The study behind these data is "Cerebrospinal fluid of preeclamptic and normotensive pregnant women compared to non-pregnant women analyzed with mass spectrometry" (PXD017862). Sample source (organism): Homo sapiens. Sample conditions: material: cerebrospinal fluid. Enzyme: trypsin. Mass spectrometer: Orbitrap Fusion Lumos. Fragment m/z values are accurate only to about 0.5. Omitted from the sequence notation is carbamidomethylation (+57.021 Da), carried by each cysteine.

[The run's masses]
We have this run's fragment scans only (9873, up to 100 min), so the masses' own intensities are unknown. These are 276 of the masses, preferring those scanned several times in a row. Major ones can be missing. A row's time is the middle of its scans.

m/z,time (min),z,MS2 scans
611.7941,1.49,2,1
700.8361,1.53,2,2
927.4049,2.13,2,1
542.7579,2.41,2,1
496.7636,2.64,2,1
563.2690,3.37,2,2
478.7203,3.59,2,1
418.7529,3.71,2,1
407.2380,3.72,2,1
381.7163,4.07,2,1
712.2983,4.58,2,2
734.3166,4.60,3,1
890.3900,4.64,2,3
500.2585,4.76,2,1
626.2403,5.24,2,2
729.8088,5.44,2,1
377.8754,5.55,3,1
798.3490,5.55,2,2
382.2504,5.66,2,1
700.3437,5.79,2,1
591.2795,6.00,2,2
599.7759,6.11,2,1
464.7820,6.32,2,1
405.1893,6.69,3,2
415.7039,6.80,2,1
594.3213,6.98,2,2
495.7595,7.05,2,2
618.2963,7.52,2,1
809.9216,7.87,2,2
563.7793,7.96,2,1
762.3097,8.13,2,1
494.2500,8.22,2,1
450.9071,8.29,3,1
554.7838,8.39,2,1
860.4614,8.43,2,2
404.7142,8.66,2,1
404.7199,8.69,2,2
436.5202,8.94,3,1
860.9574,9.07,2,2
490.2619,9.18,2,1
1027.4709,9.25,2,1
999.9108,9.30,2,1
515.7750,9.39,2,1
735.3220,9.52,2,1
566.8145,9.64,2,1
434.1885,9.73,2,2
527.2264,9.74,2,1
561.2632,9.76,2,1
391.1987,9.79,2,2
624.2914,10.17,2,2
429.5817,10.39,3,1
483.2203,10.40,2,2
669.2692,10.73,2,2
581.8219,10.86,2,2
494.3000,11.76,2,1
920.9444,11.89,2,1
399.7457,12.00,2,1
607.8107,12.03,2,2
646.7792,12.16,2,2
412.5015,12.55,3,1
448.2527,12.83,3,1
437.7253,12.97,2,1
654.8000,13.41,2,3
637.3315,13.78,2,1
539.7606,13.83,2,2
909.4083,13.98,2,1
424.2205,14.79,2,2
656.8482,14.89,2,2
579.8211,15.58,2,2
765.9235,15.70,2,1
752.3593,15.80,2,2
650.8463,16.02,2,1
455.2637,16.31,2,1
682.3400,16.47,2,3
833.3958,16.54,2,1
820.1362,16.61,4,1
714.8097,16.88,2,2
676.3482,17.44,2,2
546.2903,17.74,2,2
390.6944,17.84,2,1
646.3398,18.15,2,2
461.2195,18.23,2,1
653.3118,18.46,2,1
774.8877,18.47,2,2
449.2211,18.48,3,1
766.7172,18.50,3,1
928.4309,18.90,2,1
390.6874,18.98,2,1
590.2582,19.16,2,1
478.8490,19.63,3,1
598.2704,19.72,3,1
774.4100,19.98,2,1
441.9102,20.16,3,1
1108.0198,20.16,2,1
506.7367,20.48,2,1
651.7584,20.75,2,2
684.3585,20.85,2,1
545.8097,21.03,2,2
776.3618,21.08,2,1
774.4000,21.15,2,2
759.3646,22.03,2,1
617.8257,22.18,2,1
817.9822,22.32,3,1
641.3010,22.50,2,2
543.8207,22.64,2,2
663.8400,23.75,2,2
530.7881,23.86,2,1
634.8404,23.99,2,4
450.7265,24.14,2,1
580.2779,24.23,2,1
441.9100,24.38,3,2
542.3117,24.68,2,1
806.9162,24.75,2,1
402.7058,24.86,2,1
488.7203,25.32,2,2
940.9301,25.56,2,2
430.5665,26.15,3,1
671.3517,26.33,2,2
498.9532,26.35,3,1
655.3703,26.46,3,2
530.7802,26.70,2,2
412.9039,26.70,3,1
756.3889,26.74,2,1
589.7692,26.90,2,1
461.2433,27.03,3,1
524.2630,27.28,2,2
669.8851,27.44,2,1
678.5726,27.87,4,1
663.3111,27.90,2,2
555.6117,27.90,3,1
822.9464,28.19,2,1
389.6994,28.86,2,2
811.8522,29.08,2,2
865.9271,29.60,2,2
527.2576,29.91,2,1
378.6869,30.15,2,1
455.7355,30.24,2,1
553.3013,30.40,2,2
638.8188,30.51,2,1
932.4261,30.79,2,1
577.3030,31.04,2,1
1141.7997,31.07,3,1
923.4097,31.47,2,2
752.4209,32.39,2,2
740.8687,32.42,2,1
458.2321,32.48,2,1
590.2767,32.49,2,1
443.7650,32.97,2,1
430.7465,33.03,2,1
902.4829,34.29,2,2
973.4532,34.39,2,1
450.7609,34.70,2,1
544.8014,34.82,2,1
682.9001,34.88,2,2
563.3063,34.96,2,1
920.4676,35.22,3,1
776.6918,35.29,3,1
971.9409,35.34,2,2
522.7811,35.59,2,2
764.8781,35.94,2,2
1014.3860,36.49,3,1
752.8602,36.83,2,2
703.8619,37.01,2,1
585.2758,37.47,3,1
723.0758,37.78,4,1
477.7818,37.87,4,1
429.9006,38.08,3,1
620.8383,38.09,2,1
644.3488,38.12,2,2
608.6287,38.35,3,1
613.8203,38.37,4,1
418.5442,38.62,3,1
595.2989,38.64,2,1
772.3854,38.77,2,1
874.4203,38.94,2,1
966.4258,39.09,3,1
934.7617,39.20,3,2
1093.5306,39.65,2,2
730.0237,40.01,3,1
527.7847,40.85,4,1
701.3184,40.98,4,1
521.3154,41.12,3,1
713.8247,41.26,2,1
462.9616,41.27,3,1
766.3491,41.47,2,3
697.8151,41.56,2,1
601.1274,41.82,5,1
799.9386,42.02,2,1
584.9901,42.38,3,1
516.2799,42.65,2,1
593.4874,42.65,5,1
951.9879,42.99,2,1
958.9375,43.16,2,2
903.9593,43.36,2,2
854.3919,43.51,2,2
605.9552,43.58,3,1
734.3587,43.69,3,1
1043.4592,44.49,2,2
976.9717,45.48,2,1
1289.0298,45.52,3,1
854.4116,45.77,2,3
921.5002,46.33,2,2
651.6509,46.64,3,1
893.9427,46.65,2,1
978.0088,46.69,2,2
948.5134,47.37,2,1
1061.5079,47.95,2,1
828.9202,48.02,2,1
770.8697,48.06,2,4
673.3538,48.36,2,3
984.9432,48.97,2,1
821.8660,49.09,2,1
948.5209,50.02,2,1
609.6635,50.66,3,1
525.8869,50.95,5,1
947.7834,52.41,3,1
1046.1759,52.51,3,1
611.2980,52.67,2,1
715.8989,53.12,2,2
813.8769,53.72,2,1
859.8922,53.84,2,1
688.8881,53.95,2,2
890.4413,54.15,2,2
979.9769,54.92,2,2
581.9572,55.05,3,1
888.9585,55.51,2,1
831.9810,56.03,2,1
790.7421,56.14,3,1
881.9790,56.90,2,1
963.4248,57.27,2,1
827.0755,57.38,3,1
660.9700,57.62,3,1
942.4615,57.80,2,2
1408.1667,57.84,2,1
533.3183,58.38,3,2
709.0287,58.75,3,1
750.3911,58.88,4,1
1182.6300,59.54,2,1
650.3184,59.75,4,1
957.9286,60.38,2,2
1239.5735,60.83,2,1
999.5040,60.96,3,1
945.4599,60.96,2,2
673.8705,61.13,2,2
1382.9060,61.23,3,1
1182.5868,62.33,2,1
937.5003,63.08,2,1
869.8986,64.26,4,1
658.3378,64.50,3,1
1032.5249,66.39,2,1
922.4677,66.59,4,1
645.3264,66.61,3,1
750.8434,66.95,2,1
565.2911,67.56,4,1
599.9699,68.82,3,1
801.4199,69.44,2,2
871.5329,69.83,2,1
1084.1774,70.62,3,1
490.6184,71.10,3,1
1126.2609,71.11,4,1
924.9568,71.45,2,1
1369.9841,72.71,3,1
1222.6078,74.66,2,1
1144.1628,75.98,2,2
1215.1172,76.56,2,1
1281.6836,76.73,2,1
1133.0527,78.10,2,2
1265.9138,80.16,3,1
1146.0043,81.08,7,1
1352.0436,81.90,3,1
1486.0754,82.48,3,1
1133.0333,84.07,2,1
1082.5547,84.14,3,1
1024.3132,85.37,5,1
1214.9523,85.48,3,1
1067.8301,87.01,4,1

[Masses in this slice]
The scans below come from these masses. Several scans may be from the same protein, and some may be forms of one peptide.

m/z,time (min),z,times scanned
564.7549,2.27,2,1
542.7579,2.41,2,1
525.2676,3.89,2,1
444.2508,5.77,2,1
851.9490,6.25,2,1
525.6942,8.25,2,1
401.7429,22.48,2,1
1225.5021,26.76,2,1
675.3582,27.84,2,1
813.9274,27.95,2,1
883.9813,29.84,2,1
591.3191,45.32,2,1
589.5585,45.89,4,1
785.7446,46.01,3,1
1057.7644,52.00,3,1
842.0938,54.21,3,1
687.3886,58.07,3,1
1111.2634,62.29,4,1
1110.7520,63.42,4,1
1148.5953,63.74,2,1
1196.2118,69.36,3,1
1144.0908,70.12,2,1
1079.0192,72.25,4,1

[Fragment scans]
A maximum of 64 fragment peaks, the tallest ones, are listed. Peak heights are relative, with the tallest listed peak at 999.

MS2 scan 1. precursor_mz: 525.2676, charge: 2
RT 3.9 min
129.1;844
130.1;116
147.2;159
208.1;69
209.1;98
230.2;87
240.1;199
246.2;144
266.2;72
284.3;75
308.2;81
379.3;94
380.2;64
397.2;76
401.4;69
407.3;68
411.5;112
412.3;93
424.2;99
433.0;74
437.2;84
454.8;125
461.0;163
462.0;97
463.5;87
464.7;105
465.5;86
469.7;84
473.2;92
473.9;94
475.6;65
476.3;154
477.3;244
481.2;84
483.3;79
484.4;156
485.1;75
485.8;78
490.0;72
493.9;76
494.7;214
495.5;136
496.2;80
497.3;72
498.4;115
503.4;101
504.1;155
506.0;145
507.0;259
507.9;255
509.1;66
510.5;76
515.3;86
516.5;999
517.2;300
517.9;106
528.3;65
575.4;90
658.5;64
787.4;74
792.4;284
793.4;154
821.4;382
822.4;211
Peptide: EKGCVTEVK
Estimated probability: 98%
Protein: Cathepsin S (CTSS, P25774)
Ions assigned:
* 516.5 = p-H2O++
* 129.1 = y1-H2O
* 792.4 = y7
* 240.1 = b2-H2O
* 461.0 = y8++
* 147.2 = y1
* 476.3 = y4
* 793.4 = y7 isotope
* 246.2 = y2
* 575.4 = y5
* 230.2 = a2
* 787.4 = b7-NH3

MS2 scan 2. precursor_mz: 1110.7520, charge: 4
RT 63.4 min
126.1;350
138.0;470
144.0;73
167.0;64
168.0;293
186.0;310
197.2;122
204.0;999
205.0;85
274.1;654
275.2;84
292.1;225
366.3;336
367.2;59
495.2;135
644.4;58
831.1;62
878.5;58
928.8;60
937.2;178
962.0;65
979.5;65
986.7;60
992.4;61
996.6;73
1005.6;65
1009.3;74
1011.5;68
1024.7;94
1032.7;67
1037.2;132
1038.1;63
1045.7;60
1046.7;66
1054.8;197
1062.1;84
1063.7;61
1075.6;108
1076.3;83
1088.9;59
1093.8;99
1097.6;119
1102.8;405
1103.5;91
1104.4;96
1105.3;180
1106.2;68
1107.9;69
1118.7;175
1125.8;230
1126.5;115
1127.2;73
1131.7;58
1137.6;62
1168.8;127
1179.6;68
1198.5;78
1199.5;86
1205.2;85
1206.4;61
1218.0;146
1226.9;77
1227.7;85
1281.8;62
Peptide: QMPVEMSRPAVPLLNSNNEKMSDPNM[Oxidation]EANSHYGHNDDVR
Estimated probability: 55%
Protein: Platelet endothelial cell adhesion molecule (PECAM1, P16284), if the peptide is right
Ions assigned:
* 274.1 = y2
* 138.0 = y2++
* 1102.8 = y19++
* 1054.8 = b19++
* 1105.3 = y29+++
* 1118.7 = b20++
* 1199.5 = y10
* 1227.7 = b22++
* 831.1 = y14++
* 1045.7 = b19-H2O++

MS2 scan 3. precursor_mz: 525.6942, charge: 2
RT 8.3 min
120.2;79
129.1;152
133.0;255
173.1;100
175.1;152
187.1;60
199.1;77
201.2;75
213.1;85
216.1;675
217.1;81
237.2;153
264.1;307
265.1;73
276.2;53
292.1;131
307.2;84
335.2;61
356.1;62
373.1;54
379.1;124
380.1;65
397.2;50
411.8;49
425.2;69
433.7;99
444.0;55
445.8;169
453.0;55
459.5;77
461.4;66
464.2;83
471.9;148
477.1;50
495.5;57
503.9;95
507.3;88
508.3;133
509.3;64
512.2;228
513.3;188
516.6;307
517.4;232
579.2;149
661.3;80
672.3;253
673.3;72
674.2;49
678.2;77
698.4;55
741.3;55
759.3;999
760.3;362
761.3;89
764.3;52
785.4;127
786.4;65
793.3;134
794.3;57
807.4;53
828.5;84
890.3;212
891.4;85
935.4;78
Peptide: CMSCSSYR
Estimated probability: 99%
Protein: Receptor-type tyrosine-protein phosphatase zeta (PTPRZ1, P23471)
Ions assigned:
* 759.3 = y6
* 760.3 = y6 isotope
* 264.1 = a2
* 516.6 = p-H2O++
* 133.0 = a1
* 672.3 = y5
* 512.2 = y4
* 890.3 = y7
* 445.8 = y7++
* 175.1 = y1
* 292.1 = b2
* 379.1 = b3
* 891.4 = y7 isotope
* 673.3 = y5 isotope
* 425.2 = y3
* 741.3 = y6-H2O

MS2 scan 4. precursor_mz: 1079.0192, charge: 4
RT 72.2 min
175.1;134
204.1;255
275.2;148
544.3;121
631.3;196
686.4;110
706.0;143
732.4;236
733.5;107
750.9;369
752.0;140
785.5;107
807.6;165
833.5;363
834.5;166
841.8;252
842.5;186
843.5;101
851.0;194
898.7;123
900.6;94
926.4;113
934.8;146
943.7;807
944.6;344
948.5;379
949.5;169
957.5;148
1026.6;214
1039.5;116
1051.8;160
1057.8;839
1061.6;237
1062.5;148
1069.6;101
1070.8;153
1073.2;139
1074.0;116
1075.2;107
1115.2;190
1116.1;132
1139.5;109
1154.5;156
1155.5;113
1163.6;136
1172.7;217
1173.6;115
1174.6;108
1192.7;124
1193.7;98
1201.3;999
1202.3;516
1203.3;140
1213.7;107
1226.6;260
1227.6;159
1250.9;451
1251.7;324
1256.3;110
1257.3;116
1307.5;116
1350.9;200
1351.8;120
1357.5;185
Peptide: MSDEIVHNLDGCEISLVGDDLDPERESLLLDTTSLQQR
Estimated probability: 99%
Protein: Calsyntenin-3 (CLSTN3, Q9BQT9)
Ions assigned:
* 1201.3 = y21++
* 1057.8 = y18++
* 943.7 = y16++
* 1250.9 = y22++
* 948.5 = y8
* 750.9 = b13++
* 833.5 = y7
* 1061.6 = y9
* 732.4 = y6
* 1172.7 = y20++
* 1350.9 = y24++
* 631.3 = y5
* 851.0 = b15++
* 1115.2 = y19++
* 949.5 = y8 isotope
* 834.5 = y7 isotope
* 807.6 = b14++
* 1154.5 = b10
* 1062.5 = y9 isotope
* 1163.6 = y20-H2O++
* 175.1 = y1
* 544.3 = y4
* 1307.5 = y23++
* 1039.5 = b9
* 1155.5 = b10 isotope
* 926.4 = b8
* 686.4 = b12++
* 733.5 = y6 isotope

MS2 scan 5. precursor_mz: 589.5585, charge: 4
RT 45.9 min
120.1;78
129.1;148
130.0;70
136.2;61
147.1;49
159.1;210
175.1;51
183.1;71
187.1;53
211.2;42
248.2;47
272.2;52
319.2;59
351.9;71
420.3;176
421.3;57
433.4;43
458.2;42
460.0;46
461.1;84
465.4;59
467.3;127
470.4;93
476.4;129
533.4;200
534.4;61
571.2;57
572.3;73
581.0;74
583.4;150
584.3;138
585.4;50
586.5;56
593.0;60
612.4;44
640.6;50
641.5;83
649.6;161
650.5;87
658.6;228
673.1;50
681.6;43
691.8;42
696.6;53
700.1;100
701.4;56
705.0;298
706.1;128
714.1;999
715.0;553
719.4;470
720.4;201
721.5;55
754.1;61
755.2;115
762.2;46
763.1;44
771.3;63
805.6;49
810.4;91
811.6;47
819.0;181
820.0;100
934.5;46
Peptide: EKFNHRWWGGQPLWITATK
Estimated probability: 99%
Protein: Autotaxin (ENPP2, Q13822)
Ions assigned:
* 714.1 = b11++
* 719.4 = y6
* 705.0 = b11-H2O++
* 159.1 = imm W
* 720.4 = y6 isotope
* 533.4 = y5
* 819.0 = b13++
* 420.3 = y4
* 649.6 = b10++
* 129.1 = y1-H2O
* 476.4 = b11+++
* 700.1 = y17+++
* 810.4 = b13-NH3++ or b13-H2O++
* 120.1 = imm F
* 534.4 = y5 isotope
* 319.2 = y3
* 421.3 = y4 isotope
* 586.5 = y11++
* 701.4 = y6-H2O
* 147.1 = y1
* 248.2 = y2

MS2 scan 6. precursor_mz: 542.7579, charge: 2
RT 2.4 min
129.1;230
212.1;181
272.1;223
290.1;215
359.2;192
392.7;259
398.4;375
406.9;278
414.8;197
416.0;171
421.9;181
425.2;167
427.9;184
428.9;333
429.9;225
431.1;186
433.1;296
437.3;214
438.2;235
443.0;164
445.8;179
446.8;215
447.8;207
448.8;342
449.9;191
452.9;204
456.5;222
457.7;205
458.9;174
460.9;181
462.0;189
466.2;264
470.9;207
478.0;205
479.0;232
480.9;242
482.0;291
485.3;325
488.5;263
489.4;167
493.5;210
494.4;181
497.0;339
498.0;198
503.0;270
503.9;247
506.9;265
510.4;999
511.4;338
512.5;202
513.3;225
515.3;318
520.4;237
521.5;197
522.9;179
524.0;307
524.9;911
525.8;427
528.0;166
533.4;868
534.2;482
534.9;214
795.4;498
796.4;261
Peptide: ECPNPKPDK
Estimated probability: 85%
Protein: Semaphorin-7A (SEMA7A, O75326)
Ions assigned:
* 533.4 = p-H2O++
* 795.4 = y7
* 398.4 = y7++
* 796.4 = y7 isotope
* 129.1 = y1-H2O
* 272.1 = b2-H2O
* 290.1 = b2
* 359.2 = y3

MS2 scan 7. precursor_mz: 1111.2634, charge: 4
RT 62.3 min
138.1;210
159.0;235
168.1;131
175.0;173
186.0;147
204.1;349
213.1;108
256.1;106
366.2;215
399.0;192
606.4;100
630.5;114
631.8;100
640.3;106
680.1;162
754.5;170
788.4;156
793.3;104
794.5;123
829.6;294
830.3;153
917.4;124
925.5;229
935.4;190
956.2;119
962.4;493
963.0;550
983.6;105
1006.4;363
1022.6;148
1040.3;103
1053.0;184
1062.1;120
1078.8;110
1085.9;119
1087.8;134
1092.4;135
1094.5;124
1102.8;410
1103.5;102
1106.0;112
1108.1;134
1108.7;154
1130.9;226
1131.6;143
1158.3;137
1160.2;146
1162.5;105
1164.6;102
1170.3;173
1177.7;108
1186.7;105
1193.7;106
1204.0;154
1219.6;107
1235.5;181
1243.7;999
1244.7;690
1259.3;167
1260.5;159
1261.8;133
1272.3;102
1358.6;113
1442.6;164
Peptide: AMCGGELSEPAGVVLSPDWPQSYSPGQDCVWGVHVQEEKR
Estimated probability: 90%
Protein: Seizure 6-like protein 2 (SEZ6L2, Q6UXD5)
Ions assigned:
* 1243.7 = y21++
* 962.4 = y24+++ or y16++
* 1006.4 = y17++ or y8-H2O
* 829.6 = y21+++
* 159.0 = imm W
* 925.5 = y7
* 935.4 = b9
* 175.0 = y1 or a2
* 1259.3 = b13
* 1442.6 = y24++
* 1260.5 = b13 isotope
* 788.4 = y6
* 917.4 = b9-H2O
* 1062.1 = y27+++
* 1358.6 = b14
* 1103.5 = b11

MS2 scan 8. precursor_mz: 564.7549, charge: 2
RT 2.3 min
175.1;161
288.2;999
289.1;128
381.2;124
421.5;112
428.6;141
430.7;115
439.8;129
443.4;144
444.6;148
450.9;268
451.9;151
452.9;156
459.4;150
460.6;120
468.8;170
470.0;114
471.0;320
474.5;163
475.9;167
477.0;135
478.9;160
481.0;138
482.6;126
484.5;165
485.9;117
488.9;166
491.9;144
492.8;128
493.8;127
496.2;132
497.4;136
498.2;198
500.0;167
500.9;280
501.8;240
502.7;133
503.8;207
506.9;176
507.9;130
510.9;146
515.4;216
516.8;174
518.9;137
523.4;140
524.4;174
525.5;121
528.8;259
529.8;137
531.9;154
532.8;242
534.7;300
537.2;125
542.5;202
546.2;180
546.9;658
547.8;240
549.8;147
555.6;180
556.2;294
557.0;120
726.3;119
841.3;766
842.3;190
Peptide: SRHDDDDIR
Estimated probability: 95%
Protein: C-type mannose receptor 2 (MRC2, Q9UBG0)
Ions assigned:
* 288.2 = y2
* 841.3 = b7
* 842.3 = b7 isotope
* 175.1 = y1
* 443.4 = y7++
* 496.2 = b4
* 381.2 = b3
* 726.3 = b6

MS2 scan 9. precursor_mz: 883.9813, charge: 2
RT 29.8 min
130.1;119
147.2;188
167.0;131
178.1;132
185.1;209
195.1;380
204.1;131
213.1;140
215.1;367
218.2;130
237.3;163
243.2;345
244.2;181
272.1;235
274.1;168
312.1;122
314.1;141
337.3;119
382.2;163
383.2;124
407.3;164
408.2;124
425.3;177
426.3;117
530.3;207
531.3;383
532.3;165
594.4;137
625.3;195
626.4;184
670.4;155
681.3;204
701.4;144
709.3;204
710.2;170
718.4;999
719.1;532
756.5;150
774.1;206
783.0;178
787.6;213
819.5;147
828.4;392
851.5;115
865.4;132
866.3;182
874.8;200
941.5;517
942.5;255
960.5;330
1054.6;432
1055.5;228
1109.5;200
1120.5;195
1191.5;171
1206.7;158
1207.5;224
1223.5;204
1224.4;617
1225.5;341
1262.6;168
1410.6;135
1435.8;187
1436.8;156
Peptide: TTEPNGLILFSHGKPR
Estimated probability: 99%
Protein: Neurexin-1 (NRXN1, Q9ULB1)
Ions assigned:
* 718.4 = y13++
* 941.5 = y8
* 1054.6 = y9
* 828.4 = y7
* 942.5 = y8 isotope
* 272.1 = y2
* 1055.5 = y9 isotope
* 185.1 = b2-H2O
* 774.1 = y14-H2O++
* 681.3 = y6
* 874.8 = p-H2O++
* 1435.8 = y13
* 783.0 = y14++
* 382.2 = y3-H2O
* 1206.7 = y11-H2O
* 1436.8 = y13 isotope
* 314.1 = b3-H2O
* 594.4 = y5

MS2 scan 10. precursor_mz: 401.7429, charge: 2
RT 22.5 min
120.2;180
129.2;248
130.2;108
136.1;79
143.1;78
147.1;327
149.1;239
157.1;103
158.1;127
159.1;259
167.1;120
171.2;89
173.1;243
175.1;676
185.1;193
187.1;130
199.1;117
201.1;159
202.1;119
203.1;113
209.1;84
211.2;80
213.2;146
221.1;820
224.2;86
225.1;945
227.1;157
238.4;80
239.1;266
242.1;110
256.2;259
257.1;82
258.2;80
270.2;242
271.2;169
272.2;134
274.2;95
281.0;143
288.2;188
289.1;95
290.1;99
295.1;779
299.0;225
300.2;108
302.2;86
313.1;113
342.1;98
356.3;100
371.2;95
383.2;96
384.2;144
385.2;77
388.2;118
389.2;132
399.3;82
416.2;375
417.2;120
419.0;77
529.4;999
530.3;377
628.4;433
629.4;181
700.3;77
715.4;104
Peptide: SSVLQLR
Estimated probability: 95%
Protein: Neuronal pentraxin-1 (NPTX1, Q15818)
Ions assigned:
* 529.4 = y4
* 175.1 = y1 or b2
* 628.4 = y5
* 530.3 = y4 isotope
* 416.2 = y3
* 147.1 = a2
* 256.2 = b3-H2O
* 270.2 = y2-H2O
* 288.2 = y2
* 629.4 = y5 isotope
* 158.1 = y1-NH3 or b2-NH3
* 417.2 = y3 isotope
* 715.4 = y6
* 157.1 = b2-H2O or y1-H2O
* 274.2 = b3
* 399.3 = y3-NH3

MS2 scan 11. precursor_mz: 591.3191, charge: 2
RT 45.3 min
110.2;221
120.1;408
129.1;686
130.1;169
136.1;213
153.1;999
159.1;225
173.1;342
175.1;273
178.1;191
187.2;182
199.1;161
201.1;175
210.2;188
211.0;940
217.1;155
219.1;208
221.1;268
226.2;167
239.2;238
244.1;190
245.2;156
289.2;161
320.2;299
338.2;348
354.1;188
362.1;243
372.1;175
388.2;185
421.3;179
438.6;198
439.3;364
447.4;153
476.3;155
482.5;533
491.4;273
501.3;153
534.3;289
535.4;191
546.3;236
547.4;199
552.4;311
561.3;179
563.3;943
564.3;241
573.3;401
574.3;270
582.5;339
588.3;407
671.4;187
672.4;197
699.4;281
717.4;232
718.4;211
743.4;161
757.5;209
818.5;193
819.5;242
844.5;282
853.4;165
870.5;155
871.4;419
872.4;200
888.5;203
Peptide: FYQLELVNR
Estimated probability: 99%
Protein: Protein FAM184A (FAM184A, Q8NB25)
Ions assigned:
* 871.4 = y7
* 439.3 = b3
* 582.5 = p-H2O++
* 552.4 = b4
* 534.3 = b4-H2O
* 175.1 = y1
* 136.1 = imm Y
* 872.4 = y7 isotope
* 388.2 = y3
* 421.3 = b3-H2O
* 289.2 = y2
* 743.4 = y6
* 501.3 = y4

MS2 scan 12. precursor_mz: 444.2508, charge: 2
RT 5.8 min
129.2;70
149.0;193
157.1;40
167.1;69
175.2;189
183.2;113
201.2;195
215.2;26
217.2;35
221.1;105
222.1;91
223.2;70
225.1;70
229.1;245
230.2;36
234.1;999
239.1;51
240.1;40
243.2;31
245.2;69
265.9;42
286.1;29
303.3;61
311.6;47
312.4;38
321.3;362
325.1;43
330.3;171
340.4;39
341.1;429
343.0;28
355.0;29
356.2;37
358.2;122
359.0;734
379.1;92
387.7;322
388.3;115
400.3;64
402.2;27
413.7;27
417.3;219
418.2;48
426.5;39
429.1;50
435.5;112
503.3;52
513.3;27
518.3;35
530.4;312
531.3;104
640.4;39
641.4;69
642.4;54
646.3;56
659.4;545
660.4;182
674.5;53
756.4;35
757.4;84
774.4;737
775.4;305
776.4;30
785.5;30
Peptide: LDELNKR
Estimated probability: 99%
Protein: Autotaxin (ENPP2, Q13822)
Ions assigned:
* 774.4 = y6
* 659.4 = y5
* 387.7 = y6++
* 530.4 = y4
* 775.4 = y6 isotope
* 229.1 = b2
* 417.3 = y3
* 201.2 = a2
* 175.2 = y1
* 660.4 = y5 isotope
* 330.3 = y5++ or a3
* 358.2 = b3
* 435.5 = p-H2O++
* 531.3 = y4 isotope
* 757.4 = y6-NH3
* 641.4 = y5-H2O
* 400.3 = y3-NH3
* 303.3 = y2
* 418.2 = y3 isotope
* 157.1 = y1-H2O
* 756.4 = y6-H2O
* 513.3 = y4-NH3

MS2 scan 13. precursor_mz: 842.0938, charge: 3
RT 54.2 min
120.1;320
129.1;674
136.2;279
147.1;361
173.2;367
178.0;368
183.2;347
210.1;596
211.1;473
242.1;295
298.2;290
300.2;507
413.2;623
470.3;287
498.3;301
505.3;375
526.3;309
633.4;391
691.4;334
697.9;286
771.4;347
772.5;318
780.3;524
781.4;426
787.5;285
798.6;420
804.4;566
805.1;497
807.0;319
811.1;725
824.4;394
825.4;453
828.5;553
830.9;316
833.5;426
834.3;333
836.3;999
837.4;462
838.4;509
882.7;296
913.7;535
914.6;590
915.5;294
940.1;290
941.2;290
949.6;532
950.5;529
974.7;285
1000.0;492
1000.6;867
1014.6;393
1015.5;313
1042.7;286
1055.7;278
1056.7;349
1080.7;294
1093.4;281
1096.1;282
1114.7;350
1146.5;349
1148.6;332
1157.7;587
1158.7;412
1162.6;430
Peptide: LPSDITAGVELNDGQWHSVSLSAK
Estimated probability: 99%
Protein: Contactin-associated protein-like 4 (CNTNAP4, Q9C0A0)
Ions assigned:
* 129.1 = y1-H2O
* 413.2 = b4
* 1157.7 = y22++
* 828.5 = y8
* 949.6 = y18++
* 1000.0 = y19++
* 1014.6 = y9
* 505.3 = y5
* 147.1 = y1
* 1056.7 = y20++
* 183.2 = a2
* 771.4 = y14++
* 691.4 = y7
* 1015.5 = y9 isotope
* 526.3 = b5
* 298.2 = b3

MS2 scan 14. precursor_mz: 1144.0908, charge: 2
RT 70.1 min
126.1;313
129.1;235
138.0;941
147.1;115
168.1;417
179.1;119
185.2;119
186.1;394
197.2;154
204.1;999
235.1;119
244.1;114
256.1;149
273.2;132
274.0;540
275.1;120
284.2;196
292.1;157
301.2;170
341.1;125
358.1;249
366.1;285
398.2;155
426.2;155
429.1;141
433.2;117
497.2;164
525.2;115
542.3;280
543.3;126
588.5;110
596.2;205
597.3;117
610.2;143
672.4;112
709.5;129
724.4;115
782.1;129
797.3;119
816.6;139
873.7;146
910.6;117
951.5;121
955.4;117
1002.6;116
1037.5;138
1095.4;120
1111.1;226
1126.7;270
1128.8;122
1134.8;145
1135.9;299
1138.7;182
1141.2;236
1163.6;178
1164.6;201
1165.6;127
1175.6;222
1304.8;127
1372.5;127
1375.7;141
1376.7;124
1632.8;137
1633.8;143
Peptide: ALSGNVIAWAESHIEIYGGATK
Estimated probability: 99%
Protein: Neuronal pentraxin-1 (NPTX1, Q15818)
Ions assigned:
* 1135.9 = p-NH3++
* 542.3 = b6
* 129.1 = y1-H2O
* 1175.6 = y11
* 596.2 = y6
* 301.2 = a4 or y3-H2O
* 426.2 = b5-NH3
* 873.7 = y16++
* 1633.8 = y15 isotope
* 1375.7 = y13
* 1632.8 = y15
* 709.5 = y7 or b8-NH3
* 1304.8 = y12
* 543.3 = b6 isotope
* 1376.7 = y13 isotope
* 951.5 = y9
* 185.2 = b2
* 433.2 = y5
* 147.1 = y1
* 525.2 = b6-NH3
* 244.1 = a3
* 588.5 = y11++

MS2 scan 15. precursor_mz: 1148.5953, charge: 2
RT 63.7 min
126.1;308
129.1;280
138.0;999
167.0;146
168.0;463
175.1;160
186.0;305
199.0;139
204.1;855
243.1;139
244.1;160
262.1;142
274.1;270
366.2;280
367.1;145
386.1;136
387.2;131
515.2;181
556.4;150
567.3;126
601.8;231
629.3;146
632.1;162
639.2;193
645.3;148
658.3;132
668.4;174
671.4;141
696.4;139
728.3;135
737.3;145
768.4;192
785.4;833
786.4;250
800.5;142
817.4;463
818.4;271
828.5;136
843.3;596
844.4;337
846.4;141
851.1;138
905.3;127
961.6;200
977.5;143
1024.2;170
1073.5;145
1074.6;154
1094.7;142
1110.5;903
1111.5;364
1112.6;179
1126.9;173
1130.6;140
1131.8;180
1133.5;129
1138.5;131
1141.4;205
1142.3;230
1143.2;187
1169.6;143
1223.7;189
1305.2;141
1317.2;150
Peptide: TNLDGMITVQLPEVPANENIK
Estimated probability: 90%
Protein: Receptor-type tyrosine-protein phosphatase delta (PTPRD, P23468)
Ions assigned:
* 1110.5 = y10
* 785.4 = y7
* 1111.5 = y10 isotope
* 129.1 = y1-H2O
* 786.4 = y7 isotope
* 768.4 = y7-NH3
* 1223.7 = y11
* 632.1 = b6
* 1073.5 = b10
* 1169.6 = b11-NH3
* 671.4 = y6-NH3
* 846.4 = b8
* 199.0 = b2-NH3
* 243.1 = y2-NH3
* 828.5 = b8-H2O
* 728.3 = b7-NH3

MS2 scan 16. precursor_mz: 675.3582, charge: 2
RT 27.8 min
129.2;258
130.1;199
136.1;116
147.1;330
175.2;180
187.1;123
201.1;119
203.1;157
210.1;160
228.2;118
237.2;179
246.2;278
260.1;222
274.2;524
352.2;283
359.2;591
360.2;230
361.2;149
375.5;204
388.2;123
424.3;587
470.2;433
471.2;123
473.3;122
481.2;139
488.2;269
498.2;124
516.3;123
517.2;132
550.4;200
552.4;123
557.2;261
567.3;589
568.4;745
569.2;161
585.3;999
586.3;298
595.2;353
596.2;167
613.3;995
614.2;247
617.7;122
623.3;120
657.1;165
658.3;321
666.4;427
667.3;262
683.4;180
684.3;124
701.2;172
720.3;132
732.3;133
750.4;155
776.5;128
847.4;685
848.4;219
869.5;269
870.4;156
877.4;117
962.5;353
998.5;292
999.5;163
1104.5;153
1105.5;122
Peptide: NELLDFTASLAR
Estimated probability: 60%
Protein: Leucine-rich repeat and fibronectin type-III domain-containing protein 2 (LRFN2, Q9ULH4), if the peptide is right
Ions assigned:
* 585.3 = b5
* 359.2 = y3
* 567.3 = b5-H2O
* 470.2 = b4
* 666.4 = p-H2O++
* 586.3 = b5 isotope
* 246.2 = y2
* 557.2 = a5
* 175.2 = y1
* 1104.5 = b10
* 732.3 = b6
* 517.2 = y5
* 471.2 = b4 isotope
* 1105.5 = b10 isotope
* 228.2 = y2-H2O

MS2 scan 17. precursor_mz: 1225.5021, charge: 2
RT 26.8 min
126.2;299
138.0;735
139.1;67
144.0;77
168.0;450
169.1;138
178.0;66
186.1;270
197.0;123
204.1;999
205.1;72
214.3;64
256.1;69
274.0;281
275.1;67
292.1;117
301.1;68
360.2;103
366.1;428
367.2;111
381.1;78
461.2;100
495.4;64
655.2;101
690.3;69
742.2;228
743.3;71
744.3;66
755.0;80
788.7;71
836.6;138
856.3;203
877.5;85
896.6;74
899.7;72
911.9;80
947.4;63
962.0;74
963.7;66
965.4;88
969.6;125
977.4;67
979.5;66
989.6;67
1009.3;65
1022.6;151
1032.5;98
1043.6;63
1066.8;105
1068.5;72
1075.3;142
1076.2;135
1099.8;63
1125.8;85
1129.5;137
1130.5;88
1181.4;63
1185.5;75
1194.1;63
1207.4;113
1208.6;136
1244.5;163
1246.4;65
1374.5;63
Peptide: GNEPVYTSTQEDCINSCCSTK
Estimated probability: 90%
Protein: MANSC domain-containing protein 1 (MANSC1, Q9H8J5)
Ions assigned:
* 742.2 = y6
* 856.3 = y7
* 1244.5 = y10
* 836.6 = y14-H2O++
* 1129.5 = y9
* 969.6 = y8
* 655.2 = y5
* 1130.5 = y9 isotope
* 381.1 = b4-NH3
* 144.0 = a2
* 301.1 = b3
* 977.4 = y16++
* 495.4 = y4

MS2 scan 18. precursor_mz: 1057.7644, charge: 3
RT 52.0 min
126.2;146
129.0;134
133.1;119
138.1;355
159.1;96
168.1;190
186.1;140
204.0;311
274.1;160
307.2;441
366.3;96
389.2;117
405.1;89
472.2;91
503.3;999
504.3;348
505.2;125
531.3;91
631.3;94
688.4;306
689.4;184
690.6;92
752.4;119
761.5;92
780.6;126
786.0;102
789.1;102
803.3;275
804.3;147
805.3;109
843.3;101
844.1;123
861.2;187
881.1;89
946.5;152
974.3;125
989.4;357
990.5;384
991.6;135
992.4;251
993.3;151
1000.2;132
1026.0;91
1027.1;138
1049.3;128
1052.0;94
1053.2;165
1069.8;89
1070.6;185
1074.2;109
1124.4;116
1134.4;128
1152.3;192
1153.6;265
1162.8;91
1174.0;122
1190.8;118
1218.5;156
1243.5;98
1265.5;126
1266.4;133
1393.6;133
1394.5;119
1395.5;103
Peptide: EATCDHFMCLQQGSECDIWDGQPVCK
Estimated probability: 99%
Protein: WAP, Kazal, immunoglobulin, Kunitz and NTR domain-containing protein 2 (WFIKKN2, Q8TEU8)
Ions assigned:
* 503.3 = y4
* 307.2 = y2
* 989.4 = y8
* 504.3 = y4 isotope
* 204.0 = y3++
* 688.4 = y6
* 803.3 = y7
* 992.4 = b8
* 1152.3 = b9
* 861.2 = b7
* 274.1 = a3
* 993.3 = b8 isotope
* 804.3 = y7 isotope
* 1393.6 = b11
* 1134.4 = b9-H2O
* 1265.5 = b10
* 974.3 = b8-H2O
* 1394.5 = b11 isotope
* 389.2 = y3-NH3
* 1124.4 = a9
* 843.3 = b7-H2O
* 159.1 = imm W
* 1052.0 = p-H2O+++
* 631.3 = y5
* 761.5 = b12++

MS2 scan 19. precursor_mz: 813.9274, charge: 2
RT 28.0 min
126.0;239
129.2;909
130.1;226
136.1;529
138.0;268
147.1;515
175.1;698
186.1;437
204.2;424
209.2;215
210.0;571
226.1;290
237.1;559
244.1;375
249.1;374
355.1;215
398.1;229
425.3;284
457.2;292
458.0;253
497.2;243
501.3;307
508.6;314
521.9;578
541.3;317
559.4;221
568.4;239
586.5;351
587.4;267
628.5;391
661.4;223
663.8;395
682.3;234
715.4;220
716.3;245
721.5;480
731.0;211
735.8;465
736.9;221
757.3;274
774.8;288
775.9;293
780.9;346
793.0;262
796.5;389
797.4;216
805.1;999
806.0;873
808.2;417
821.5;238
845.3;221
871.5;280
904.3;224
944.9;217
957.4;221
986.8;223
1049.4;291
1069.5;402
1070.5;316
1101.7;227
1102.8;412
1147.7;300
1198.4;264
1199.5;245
Peptide: VGGLEEERESVGPLR
Estimated probability: 99%
Protein: Amyloid beta precursor like protein 2 (APLP2, Q06481)
Ions assigned:
* 805.1 = p-H2O++
* 129.2 = a2
* 175.1 = y1
* 521.9 = y9++
* 735.8 = y13++
* 186.1 = a3
* 628.5 = y6
* 586.5 = y10++
* 541.3 = y5
* 457.2 = y8++
* 425.3 = y4-NH3
* 757.3 = y7

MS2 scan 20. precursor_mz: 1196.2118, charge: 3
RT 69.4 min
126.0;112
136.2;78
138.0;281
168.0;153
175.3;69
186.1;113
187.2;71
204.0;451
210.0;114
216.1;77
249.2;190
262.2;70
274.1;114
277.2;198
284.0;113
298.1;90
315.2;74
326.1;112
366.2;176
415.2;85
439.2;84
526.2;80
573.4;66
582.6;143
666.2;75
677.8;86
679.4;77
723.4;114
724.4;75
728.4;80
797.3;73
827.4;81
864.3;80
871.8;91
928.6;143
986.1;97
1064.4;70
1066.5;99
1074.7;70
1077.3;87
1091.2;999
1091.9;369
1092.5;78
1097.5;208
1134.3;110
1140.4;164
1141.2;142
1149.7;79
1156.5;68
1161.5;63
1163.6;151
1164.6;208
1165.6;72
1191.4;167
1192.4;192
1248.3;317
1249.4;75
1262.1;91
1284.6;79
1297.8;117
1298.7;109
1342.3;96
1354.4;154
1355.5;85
Peptide: LYVSSQWEVSQVPLDLCEVYGGGCHGCLMSR
Estimated probability: 99%
Protein: Semaphorin-7A (SEMA7A, O75326)
Ions assigned:
* 1091.2 = y19++
* 1248.3 = y22++
* 277.2 = b2
* 249.2 = a2
* 1191.4 = y11
* 1140.4 = y20++
* 1354.4 = y12
* 928.6 = y16++
* 1297.8 = y23++
* 723.4 = y6
* 1134.3 = y10
* 986.1 = y17++
* 871.8 = y15++
* 1077.3 = y9
* 677.8 = y12++
* 1355.5 = y12 isotope
* 864.3 = b7
* 136.2 = imm Y
* 1092.5 = b9
* 666.2 = y5
* 262.2 = y2
* 1074.7 = b9-H2O
* 1064.4 = a9
* 175.3 = y1
* 1161.5 = b10-H2O

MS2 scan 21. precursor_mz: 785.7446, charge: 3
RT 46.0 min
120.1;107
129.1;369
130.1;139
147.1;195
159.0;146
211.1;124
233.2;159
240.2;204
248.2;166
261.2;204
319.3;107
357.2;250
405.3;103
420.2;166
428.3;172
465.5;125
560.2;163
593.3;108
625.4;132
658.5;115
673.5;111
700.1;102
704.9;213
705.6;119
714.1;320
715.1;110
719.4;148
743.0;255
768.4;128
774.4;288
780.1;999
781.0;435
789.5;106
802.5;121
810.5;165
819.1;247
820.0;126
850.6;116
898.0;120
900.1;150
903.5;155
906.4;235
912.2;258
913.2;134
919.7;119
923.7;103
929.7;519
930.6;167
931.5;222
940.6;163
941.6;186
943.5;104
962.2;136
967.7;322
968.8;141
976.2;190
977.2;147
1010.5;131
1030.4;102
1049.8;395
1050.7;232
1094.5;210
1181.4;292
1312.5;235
The same neutral mass as scan 5, in a different charge state and at about the same time. Recurring here: that scan's b11++, b13++, y1, y2, y3, y4 and y6.
Peptide: EKFNHRWWGGQPLWITATK
Estimated probability: 99%
Protein: Autotaxin (ENPP2, Q13822)
Ions assigned:
* 780.1 = p-H2O+++
* 929.7 = y8
* 1049.8 = y17++
* 129.1 = y1-H2O
* 714.1 = b11++
* 912.2 = b14++
* 743.0 = y18+++
* 819.1 = b13++
* 704.9 = b11-H2O++
* 240.2 = b2-H2O
* 147.1 = y1
* 976.2 = y16++
* 930.6 = y8 isotope
* 248.2 = y2
* 420.2 = y4
* 719.4 = y6
* 159.0 = imm W
* 465.5 = y8++
* 850.6 = y14++
* 319.3 = y3
* 120.1 = imm F
* 405.3 = b3

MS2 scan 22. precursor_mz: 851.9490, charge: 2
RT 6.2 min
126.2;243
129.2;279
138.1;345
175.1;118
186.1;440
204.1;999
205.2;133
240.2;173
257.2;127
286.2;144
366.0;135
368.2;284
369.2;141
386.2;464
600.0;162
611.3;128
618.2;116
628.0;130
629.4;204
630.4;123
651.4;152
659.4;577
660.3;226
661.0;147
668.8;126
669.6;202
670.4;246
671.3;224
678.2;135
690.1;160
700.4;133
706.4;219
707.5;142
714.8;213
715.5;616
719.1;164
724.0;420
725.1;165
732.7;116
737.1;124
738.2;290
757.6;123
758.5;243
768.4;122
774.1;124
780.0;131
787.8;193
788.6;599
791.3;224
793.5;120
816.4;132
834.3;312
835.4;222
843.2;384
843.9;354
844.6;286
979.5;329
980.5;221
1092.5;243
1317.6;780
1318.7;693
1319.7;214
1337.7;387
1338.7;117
Peptide: KKEPQISTTTHYNR
Estimated probability: 99%
Protein: Receptor-type tyrosine-protein phosphatase zeta (PTPRZ1, P23471)
Ions assigned:
* 1317.6 = y11
* 1318.7 = y11 isotope
* 659.4 = y11++
* 386.2 = b3
* 724.0 = y12++
* 843.2 = p-H2O++
* 843.9 = p-NH3++
* 979.5 = y8
* 368.2 = b3-H2O
* 1092.5 = y9
* 791.3 = y6
* 980.5 = y8 isotope
* 706.4 = b6-H2O
* 787.8 = y13++
* 240.2 = b2-NH3
* 611.3 = b5
* 257.2 = b2
* 793.5 = b7-H2O
* 175.1 = y1

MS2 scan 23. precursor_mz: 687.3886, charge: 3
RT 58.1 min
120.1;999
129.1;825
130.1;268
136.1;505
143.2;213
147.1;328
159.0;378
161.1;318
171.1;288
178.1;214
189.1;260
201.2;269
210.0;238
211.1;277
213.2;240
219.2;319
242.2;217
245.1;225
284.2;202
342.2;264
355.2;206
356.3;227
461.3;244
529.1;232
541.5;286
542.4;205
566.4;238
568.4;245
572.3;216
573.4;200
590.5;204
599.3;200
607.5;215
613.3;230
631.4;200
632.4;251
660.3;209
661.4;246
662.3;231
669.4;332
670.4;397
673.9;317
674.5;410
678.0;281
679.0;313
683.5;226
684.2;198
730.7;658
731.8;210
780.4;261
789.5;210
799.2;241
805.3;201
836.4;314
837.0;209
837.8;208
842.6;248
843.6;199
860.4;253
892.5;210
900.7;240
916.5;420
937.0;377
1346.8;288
Peptide: TSAELVLPIKEDYIIEVK
Estimated probability: 99%
Protein: Contactin-3 (CNTN3, Q9P232)
Ions assigned:
* 129.1 = y1-H2O
* 730.7 = y12++ or b13++
* 136.1 = imm Y
* 937.0 = y16++
* 147.1 = y1
* 161.1 = a2
* 673.9 = y11++
* 836.4 = y14++
* 171.1 = b2-H2O
* 1346.8 = y11
* 780.4 = y13++
* 189.1 = b2
* 242.2 = b3-H2O

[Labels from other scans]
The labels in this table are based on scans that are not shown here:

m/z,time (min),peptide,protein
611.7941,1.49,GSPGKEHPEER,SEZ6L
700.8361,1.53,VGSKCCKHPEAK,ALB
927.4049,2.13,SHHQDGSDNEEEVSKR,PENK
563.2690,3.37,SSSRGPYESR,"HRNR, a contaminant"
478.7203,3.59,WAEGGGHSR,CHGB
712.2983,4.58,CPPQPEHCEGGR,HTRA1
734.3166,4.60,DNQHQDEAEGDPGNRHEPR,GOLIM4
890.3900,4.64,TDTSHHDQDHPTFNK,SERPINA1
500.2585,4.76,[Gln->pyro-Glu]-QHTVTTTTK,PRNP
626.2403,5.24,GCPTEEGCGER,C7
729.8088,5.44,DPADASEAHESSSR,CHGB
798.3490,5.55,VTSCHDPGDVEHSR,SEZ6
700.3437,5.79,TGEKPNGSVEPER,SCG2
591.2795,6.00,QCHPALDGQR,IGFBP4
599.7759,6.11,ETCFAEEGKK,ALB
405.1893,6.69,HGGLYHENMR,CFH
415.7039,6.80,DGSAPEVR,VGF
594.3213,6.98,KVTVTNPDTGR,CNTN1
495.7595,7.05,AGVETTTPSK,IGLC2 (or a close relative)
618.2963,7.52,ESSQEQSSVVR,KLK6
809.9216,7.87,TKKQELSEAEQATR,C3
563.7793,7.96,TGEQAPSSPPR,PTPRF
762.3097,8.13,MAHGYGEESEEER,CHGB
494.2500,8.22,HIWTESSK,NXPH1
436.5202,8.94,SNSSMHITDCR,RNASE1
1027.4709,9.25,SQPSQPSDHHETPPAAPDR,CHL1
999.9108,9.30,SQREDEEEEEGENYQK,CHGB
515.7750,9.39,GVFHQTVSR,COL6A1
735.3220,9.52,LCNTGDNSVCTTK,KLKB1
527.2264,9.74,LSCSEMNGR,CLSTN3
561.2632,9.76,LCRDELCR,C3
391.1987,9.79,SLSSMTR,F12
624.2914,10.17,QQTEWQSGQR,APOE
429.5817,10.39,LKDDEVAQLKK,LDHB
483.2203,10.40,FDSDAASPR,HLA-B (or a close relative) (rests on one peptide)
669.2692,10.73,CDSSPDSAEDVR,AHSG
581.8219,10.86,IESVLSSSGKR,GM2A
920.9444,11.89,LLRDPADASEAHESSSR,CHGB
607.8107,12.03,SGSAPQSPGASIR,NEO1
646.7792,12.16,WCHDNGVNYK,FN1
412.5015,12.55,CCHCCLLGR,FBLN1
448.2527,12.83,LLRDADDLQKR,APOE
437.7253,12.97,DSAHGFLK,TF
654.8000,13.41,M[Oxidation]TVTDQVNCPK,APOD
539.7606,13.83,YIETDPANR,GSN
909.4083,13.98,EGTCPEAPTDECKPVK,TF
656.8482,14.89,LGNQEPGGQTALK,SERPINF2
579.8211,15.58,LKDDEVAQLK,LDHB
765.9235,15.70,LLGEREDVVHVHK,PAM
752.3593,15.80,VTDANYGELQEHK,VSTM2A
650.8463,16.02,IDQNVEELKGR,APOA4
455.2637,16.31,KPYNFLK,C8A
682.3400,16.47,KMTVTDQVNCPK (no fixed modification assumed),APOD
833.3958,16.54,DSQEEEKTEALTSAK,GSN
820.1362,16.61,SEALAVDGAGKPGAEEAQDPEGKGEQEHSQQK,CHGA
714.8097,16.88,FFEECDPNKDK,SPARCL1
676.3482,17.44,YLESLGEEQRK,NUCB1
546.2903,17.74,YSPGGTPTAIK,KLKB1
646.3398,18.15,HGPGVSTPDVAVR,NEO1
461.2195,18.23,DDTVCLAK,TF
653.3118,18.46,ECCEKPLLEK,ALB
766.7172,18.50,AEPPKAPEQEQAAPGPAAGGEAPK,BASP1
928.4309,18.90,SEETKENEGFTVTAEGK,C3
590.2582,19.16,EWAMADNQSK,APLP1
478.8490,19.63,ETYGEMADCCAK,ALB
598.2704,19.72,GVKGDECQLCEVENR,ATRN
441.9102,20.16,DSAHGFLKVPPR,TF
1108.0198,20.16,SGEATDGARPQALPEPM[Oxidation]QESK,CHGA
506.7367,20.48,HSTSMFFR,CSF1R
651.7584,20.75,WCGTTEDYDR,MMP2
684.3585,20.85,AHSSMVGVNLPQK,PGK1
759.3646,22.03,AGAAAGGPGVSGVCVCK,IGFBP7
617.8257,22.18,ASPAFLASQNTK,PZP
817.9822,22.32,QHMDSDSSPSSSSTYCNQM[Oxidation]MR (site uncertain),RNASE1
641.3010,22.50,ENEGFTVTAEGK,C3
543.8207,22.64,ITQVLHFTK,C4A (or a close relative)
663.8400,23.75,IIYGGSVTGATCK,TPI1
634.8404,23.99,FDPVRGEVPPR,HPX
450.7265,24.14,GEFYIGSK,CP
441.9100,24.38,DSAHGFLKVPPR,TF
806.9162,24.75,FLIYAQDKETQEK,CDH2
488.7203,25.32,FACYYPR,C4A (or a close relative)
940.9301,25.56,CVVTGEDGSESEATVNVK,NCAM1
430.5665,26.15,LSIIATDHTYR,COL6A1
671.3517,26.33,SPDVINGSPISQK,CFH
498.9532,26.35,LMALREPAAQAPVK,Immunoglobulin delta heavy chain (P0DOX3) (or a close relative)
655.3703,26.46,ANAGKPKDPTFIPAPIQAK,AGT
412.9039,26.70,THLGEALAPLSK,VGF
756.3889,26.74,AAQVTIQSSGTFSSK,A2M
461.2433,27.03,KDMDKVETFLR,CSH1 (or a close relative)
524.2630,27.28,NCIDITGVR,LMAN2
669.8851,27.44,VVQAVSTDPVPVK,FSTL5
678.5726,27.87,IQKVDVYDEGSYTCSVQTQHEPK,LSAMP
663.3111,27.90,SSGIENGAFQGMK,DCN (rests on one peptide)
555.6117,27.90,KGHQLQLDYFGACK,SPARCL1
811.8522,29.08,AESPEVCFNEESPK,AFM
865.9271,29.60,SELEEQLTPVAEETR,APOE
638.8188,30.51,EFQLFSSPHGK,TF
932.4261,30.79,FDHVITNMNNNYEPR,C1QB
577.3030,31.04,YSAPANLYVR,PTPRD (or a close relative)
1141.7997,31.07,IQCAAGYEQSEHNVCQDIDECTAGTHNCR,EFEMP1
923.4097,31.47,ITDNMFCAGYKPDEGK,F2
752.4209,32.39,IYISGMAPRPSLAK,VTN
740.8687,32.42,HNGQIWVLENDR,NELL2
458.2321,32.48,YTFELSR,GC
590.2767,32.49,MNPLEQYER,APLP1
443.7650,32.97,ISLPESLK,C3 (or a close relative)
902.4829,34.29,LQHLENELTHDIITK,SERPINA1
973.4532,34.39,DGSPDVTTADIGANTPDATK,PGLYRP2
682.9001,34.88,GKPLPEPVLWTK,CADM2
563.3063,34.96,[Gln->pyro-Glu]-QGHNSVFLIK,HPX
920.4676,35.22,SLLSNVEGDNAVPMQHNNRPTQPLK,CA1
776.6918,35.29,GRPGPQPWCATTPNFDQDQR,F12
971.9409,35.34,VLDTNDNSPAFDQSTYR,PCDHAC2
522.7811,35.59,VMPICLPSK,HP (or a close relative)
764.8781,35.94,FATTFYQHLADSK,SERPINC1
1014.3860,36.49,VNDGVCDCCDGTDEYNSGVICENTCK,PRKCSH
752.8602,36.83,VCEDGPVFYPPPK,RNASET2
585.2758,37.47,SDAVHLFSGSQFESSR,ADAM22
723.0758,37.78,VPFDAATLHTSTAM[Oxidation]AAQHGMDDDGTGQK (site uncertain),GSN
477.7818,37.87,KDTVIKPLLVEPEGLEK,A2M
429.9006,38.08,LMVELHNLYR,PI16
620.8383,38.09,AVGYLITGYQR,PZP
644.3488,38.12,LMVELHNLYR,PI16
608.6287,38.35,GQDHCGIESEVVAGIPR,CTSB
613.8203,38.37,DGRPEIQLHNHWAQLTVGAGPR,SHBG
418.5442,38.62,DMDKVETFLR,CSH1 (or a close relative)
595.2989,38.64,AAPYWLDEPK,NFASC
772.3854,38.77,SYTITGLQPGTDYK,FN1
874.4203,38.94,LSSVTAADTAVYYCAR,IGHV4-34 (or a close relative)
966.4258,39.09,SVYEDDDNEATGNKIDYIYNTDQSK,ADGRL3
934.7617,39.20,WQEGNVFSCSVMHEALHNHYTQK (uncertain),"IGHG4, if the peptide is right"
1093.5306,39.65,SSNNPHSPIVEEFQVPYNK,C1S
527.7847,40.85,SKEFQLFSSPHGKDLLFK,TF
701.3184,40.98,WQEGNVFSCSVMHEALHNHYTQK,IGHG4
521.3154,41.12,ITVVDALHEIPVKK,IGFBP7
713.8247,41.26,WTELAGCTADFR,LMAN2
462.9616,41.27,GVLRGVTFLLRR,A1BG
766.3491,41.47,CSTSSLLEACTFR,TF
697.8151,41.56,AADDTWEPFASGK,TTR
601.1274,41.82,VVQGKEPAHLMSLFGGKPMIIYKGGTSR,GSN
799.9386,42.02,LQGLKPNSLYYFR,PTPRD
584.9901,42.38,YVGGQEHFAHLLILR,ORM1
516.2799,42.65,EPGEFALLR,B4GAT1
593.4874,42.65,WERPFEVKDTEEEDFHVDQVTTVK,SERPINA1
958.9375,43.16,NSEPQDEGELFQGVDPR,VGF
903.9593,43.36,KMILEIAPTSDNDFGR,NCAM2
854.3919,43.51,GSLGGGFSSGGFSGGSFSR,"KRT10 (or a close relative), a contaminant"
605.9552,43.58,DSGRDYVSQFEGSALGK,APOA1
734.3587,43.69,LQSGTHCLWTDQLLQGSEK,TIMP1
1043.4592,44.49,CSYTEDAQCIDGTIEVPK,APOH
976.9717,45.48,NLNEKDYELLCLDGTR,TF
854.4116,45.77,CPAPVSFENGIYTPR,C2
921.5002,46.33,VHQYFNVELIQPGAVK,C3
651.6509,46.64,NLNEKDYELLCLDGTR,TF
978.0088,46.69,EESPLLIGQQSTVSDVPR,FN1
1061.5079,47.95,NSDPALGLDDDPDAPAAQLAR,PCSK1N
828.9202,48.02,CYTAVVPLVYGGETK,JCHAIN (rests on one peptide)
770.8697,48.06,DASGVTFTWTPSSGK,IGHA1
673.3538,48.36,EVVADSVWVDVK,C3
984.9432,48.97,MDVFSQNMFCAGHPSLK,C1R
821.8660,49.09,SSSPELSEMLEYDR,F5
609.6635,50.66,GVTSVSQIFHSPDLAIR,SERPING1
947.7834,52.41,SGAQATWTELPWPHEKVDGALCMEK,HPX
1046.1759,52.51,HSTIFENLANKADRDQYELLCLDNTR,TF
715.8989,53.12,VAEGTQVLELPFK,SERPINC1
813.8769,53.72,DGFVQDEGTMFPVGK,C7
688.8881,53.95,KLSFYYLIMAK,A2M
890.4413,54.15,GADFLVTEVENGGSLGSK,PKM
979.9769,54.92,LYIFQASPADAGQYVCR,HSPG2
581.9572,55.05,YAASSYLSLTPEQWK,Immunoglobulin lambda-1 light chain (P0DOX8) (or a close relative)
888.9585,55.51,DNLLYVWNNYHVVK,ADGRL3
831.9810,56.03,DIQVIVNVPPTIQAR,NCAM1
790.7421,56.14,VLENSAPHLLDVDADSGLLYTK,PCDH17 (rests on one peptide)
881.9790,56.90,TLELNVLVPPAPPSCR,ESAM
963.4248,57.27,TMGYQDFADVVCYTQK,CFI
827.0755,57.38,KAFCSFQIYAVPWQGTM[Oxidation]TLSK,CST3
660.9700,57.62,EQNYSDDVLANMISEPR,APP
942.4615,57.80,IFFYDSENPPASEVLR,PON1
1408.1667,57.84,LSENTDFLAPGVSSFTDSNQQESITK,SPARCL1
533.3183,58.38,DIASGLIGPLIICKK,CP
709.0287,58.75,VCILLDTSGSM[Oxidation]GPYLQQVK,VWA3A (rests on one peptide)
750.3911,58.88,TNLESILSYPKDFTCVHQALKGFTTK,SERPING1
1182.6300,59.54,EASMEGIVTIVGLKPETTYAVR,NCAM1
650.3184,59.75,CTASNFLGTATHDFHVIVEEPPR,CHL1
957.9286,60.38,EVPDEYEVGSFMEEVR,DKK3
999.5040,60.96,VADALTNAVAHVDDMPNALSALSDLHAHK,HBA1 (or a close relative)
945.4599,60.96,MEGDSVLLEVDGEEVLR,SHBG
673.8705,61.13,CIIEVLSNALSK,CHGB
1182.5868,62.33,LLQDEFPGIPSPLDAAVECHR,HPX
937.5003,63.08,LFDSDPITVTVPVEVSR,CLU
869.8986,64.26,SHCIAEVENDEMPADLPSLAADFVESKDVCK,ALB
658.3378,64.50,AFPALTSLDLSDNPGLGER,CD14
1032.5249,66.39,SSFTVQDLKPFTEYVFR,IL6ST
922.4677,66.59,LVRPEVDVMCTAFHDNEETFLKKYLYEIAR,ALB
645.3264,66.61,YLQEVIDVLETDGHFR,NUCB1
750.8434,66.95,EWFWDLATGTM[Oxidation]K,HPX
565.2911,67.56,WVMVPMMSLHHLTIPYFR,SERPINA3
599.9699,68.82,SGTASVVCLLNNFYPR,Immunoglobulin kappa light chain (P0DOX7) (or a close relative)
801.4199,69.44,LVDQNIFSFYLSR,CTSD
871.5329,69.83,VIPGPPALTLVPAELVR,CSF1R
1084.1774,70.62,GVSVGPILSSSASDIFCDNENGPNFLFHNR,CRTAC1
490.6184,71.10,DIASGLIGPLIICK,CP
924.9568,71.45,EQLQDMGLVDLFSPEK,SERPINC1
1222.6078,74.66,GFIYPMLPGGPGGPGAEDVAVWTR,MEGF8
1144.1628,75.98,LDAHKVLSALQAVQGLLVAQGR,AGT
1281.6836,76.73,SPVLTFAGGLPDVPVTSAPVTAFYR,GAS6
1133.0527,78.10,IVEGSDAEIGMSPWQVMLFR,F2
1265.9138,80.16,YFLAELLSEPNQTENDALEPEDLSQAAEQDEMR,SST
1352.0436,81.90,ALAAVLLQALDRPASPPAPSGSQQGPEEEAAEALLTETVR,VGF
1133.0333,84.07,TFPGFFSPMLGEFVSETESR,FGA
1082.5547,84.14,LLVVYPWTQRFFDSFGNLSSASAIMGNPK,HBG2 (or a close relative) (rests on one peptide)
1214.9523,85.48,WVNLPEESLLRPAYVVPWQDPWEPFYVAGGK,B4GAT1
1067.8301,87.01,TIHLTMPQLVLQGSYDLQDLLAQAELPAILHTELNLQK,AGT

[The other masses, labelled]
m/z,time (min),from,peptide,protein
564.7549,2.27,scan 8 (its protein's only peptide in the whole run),SRHDDDDIR,MRC2 (rests on one peptide)
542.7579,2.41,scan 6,ECPNPKPDK,SEMA7A
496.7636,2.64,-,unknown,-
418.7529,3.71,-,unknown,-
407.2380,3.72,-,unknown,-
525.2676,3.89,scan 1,EKGCVTEVK,CTSS
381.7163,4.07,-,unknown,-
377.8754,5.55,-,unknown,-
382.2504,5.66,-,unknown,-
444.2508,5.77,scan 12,LDELNKR,ENPP2
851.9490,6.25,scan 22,KKEPQISTTTHYNR,PTPRZ1
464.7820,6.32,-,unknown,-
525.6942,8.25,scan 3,CMSCSSYR,PTPRZ1
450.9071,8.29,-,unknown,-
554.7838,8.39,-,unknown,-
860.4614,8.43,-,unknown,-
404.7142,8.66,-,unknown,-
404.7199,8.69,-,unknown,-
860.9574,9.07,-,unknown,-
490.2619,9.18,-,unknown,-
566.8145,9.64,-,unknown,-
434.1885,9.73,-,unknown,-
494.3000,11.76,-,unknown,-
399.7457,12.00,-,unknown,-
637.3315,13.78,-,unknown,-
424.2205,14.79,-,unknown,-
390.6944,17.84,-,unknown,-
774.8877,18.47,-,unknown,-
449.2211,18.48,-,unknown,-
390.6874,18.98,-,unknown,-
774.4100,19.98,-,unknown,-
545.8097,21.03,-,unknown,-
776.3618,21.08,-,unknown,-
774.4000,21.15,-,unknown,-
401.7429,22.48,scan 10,SSVLQLR,NPTX1
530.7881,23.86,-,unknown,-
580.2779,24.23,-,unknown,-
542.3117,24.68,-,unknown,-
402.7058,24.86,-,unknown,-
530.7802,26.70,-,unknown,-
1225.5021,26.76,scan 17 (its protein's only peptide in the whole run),GNEPVYTSTQEDCINSCCSTK,MANSC1 (rests on one peptide)
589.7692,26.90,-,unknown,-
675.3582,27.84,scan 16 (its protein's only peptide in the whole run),NELLDFTASLAR (uncertain),"LRFN2, if the peptide is right (rests on one peptide)"
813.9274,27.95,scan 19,VGGLEEERESVGPLR,APLP2
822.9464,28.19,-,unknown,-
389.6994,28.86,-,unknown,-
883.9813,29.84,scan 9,TTEPNGLILFSHGKPR,NRXN1
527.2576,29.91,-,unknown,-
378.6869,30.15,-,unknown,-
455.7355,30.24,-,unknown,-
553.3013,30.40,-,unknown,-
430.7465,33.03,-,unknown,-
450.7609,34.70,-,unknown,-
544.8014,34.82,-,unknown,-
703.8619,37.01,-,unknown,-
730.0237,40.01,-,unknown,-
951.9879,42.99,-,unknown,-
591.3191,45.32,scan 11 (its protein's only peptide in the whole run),FYQLELVNR,FAM184A (rests on one peptide)
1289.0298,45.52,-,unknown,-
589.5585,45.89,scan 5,EKFNHRWWGGQPLWITATK,ENPP2
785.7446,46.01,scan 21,EKFNHRWWGGQPLWITATK,ENPP2
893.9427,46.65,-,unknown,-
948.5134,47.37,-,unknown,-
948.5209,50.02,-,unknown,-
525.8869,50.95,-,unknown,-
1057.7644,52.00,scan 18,EATCDHFMCLQQGSECDIWDGQPVCK,WFIKKN2
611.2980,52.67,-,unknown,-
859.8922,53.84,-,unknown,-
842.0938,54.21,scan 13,LPSDITAGVELNDGQWHSVSLSAK,CNTNAP4
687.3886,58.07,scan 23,TSAELVLPIKEDYIIEVK,CNTN3
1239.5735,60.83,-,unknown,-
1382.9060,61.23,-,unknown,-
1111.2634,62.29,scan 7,AMCGGELSEPAGVVLSPDWPQSYSPGQDCVWGVHVQEEKR,SEZ6L2
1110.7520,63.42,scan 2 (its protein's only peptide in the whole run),QMPVEMSRPAVPLLNSNNEKMSDPNM[Oxidation]EANSHYGHNDDVR (uncertain),"PECAM1, if the peptide is right (rests on one peptide)"
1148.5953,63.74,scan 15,TNLDGMITVQLPEVPANENIK,PTPRD
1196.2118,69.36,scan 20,LYVSSQWEVSQVPLDLCEVYGGGCHGCLMSR,SEMA7A
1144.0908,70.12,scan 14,ALSGNVIAWAESHIEIYGGATK,NPTX1
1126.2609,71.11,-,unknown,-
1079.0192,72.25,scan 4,MSDEIVHNLDGCEISLVGDDLDPERESLLLDTTSLQQR,CLSTN3
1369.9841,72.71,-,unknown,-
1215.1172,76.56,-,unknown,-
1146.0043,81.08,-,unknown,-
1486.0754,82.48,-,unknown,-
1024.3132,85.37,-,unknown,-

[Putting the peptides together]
- Scans 3 and 22: 2 peptides of Receptor-type tyrosine-protein phosphatase zeta (PTPRZ1, P23471). These scans cover residues 456-469 and 1442-1449 of its 2315 residues.
- Scans 5, 12 and 21: 2 peptides of Autotaxin (ENPP2, Q13822). These scans cover residues 248-266 and 579-585 of its 863 residues.
- Scans 6 and 20: 2 peptides of Semaphorin-7A (SEMA7A, O75326). These scans cover residues 477-507 and 540-548 of its 666 residues.
- Scans 10 and 14: 2 peptides of Neuronal pentraxin-1 (NPTX1, Q15818). These scans cover residues 56-62 and 401-422 of its 432 residues.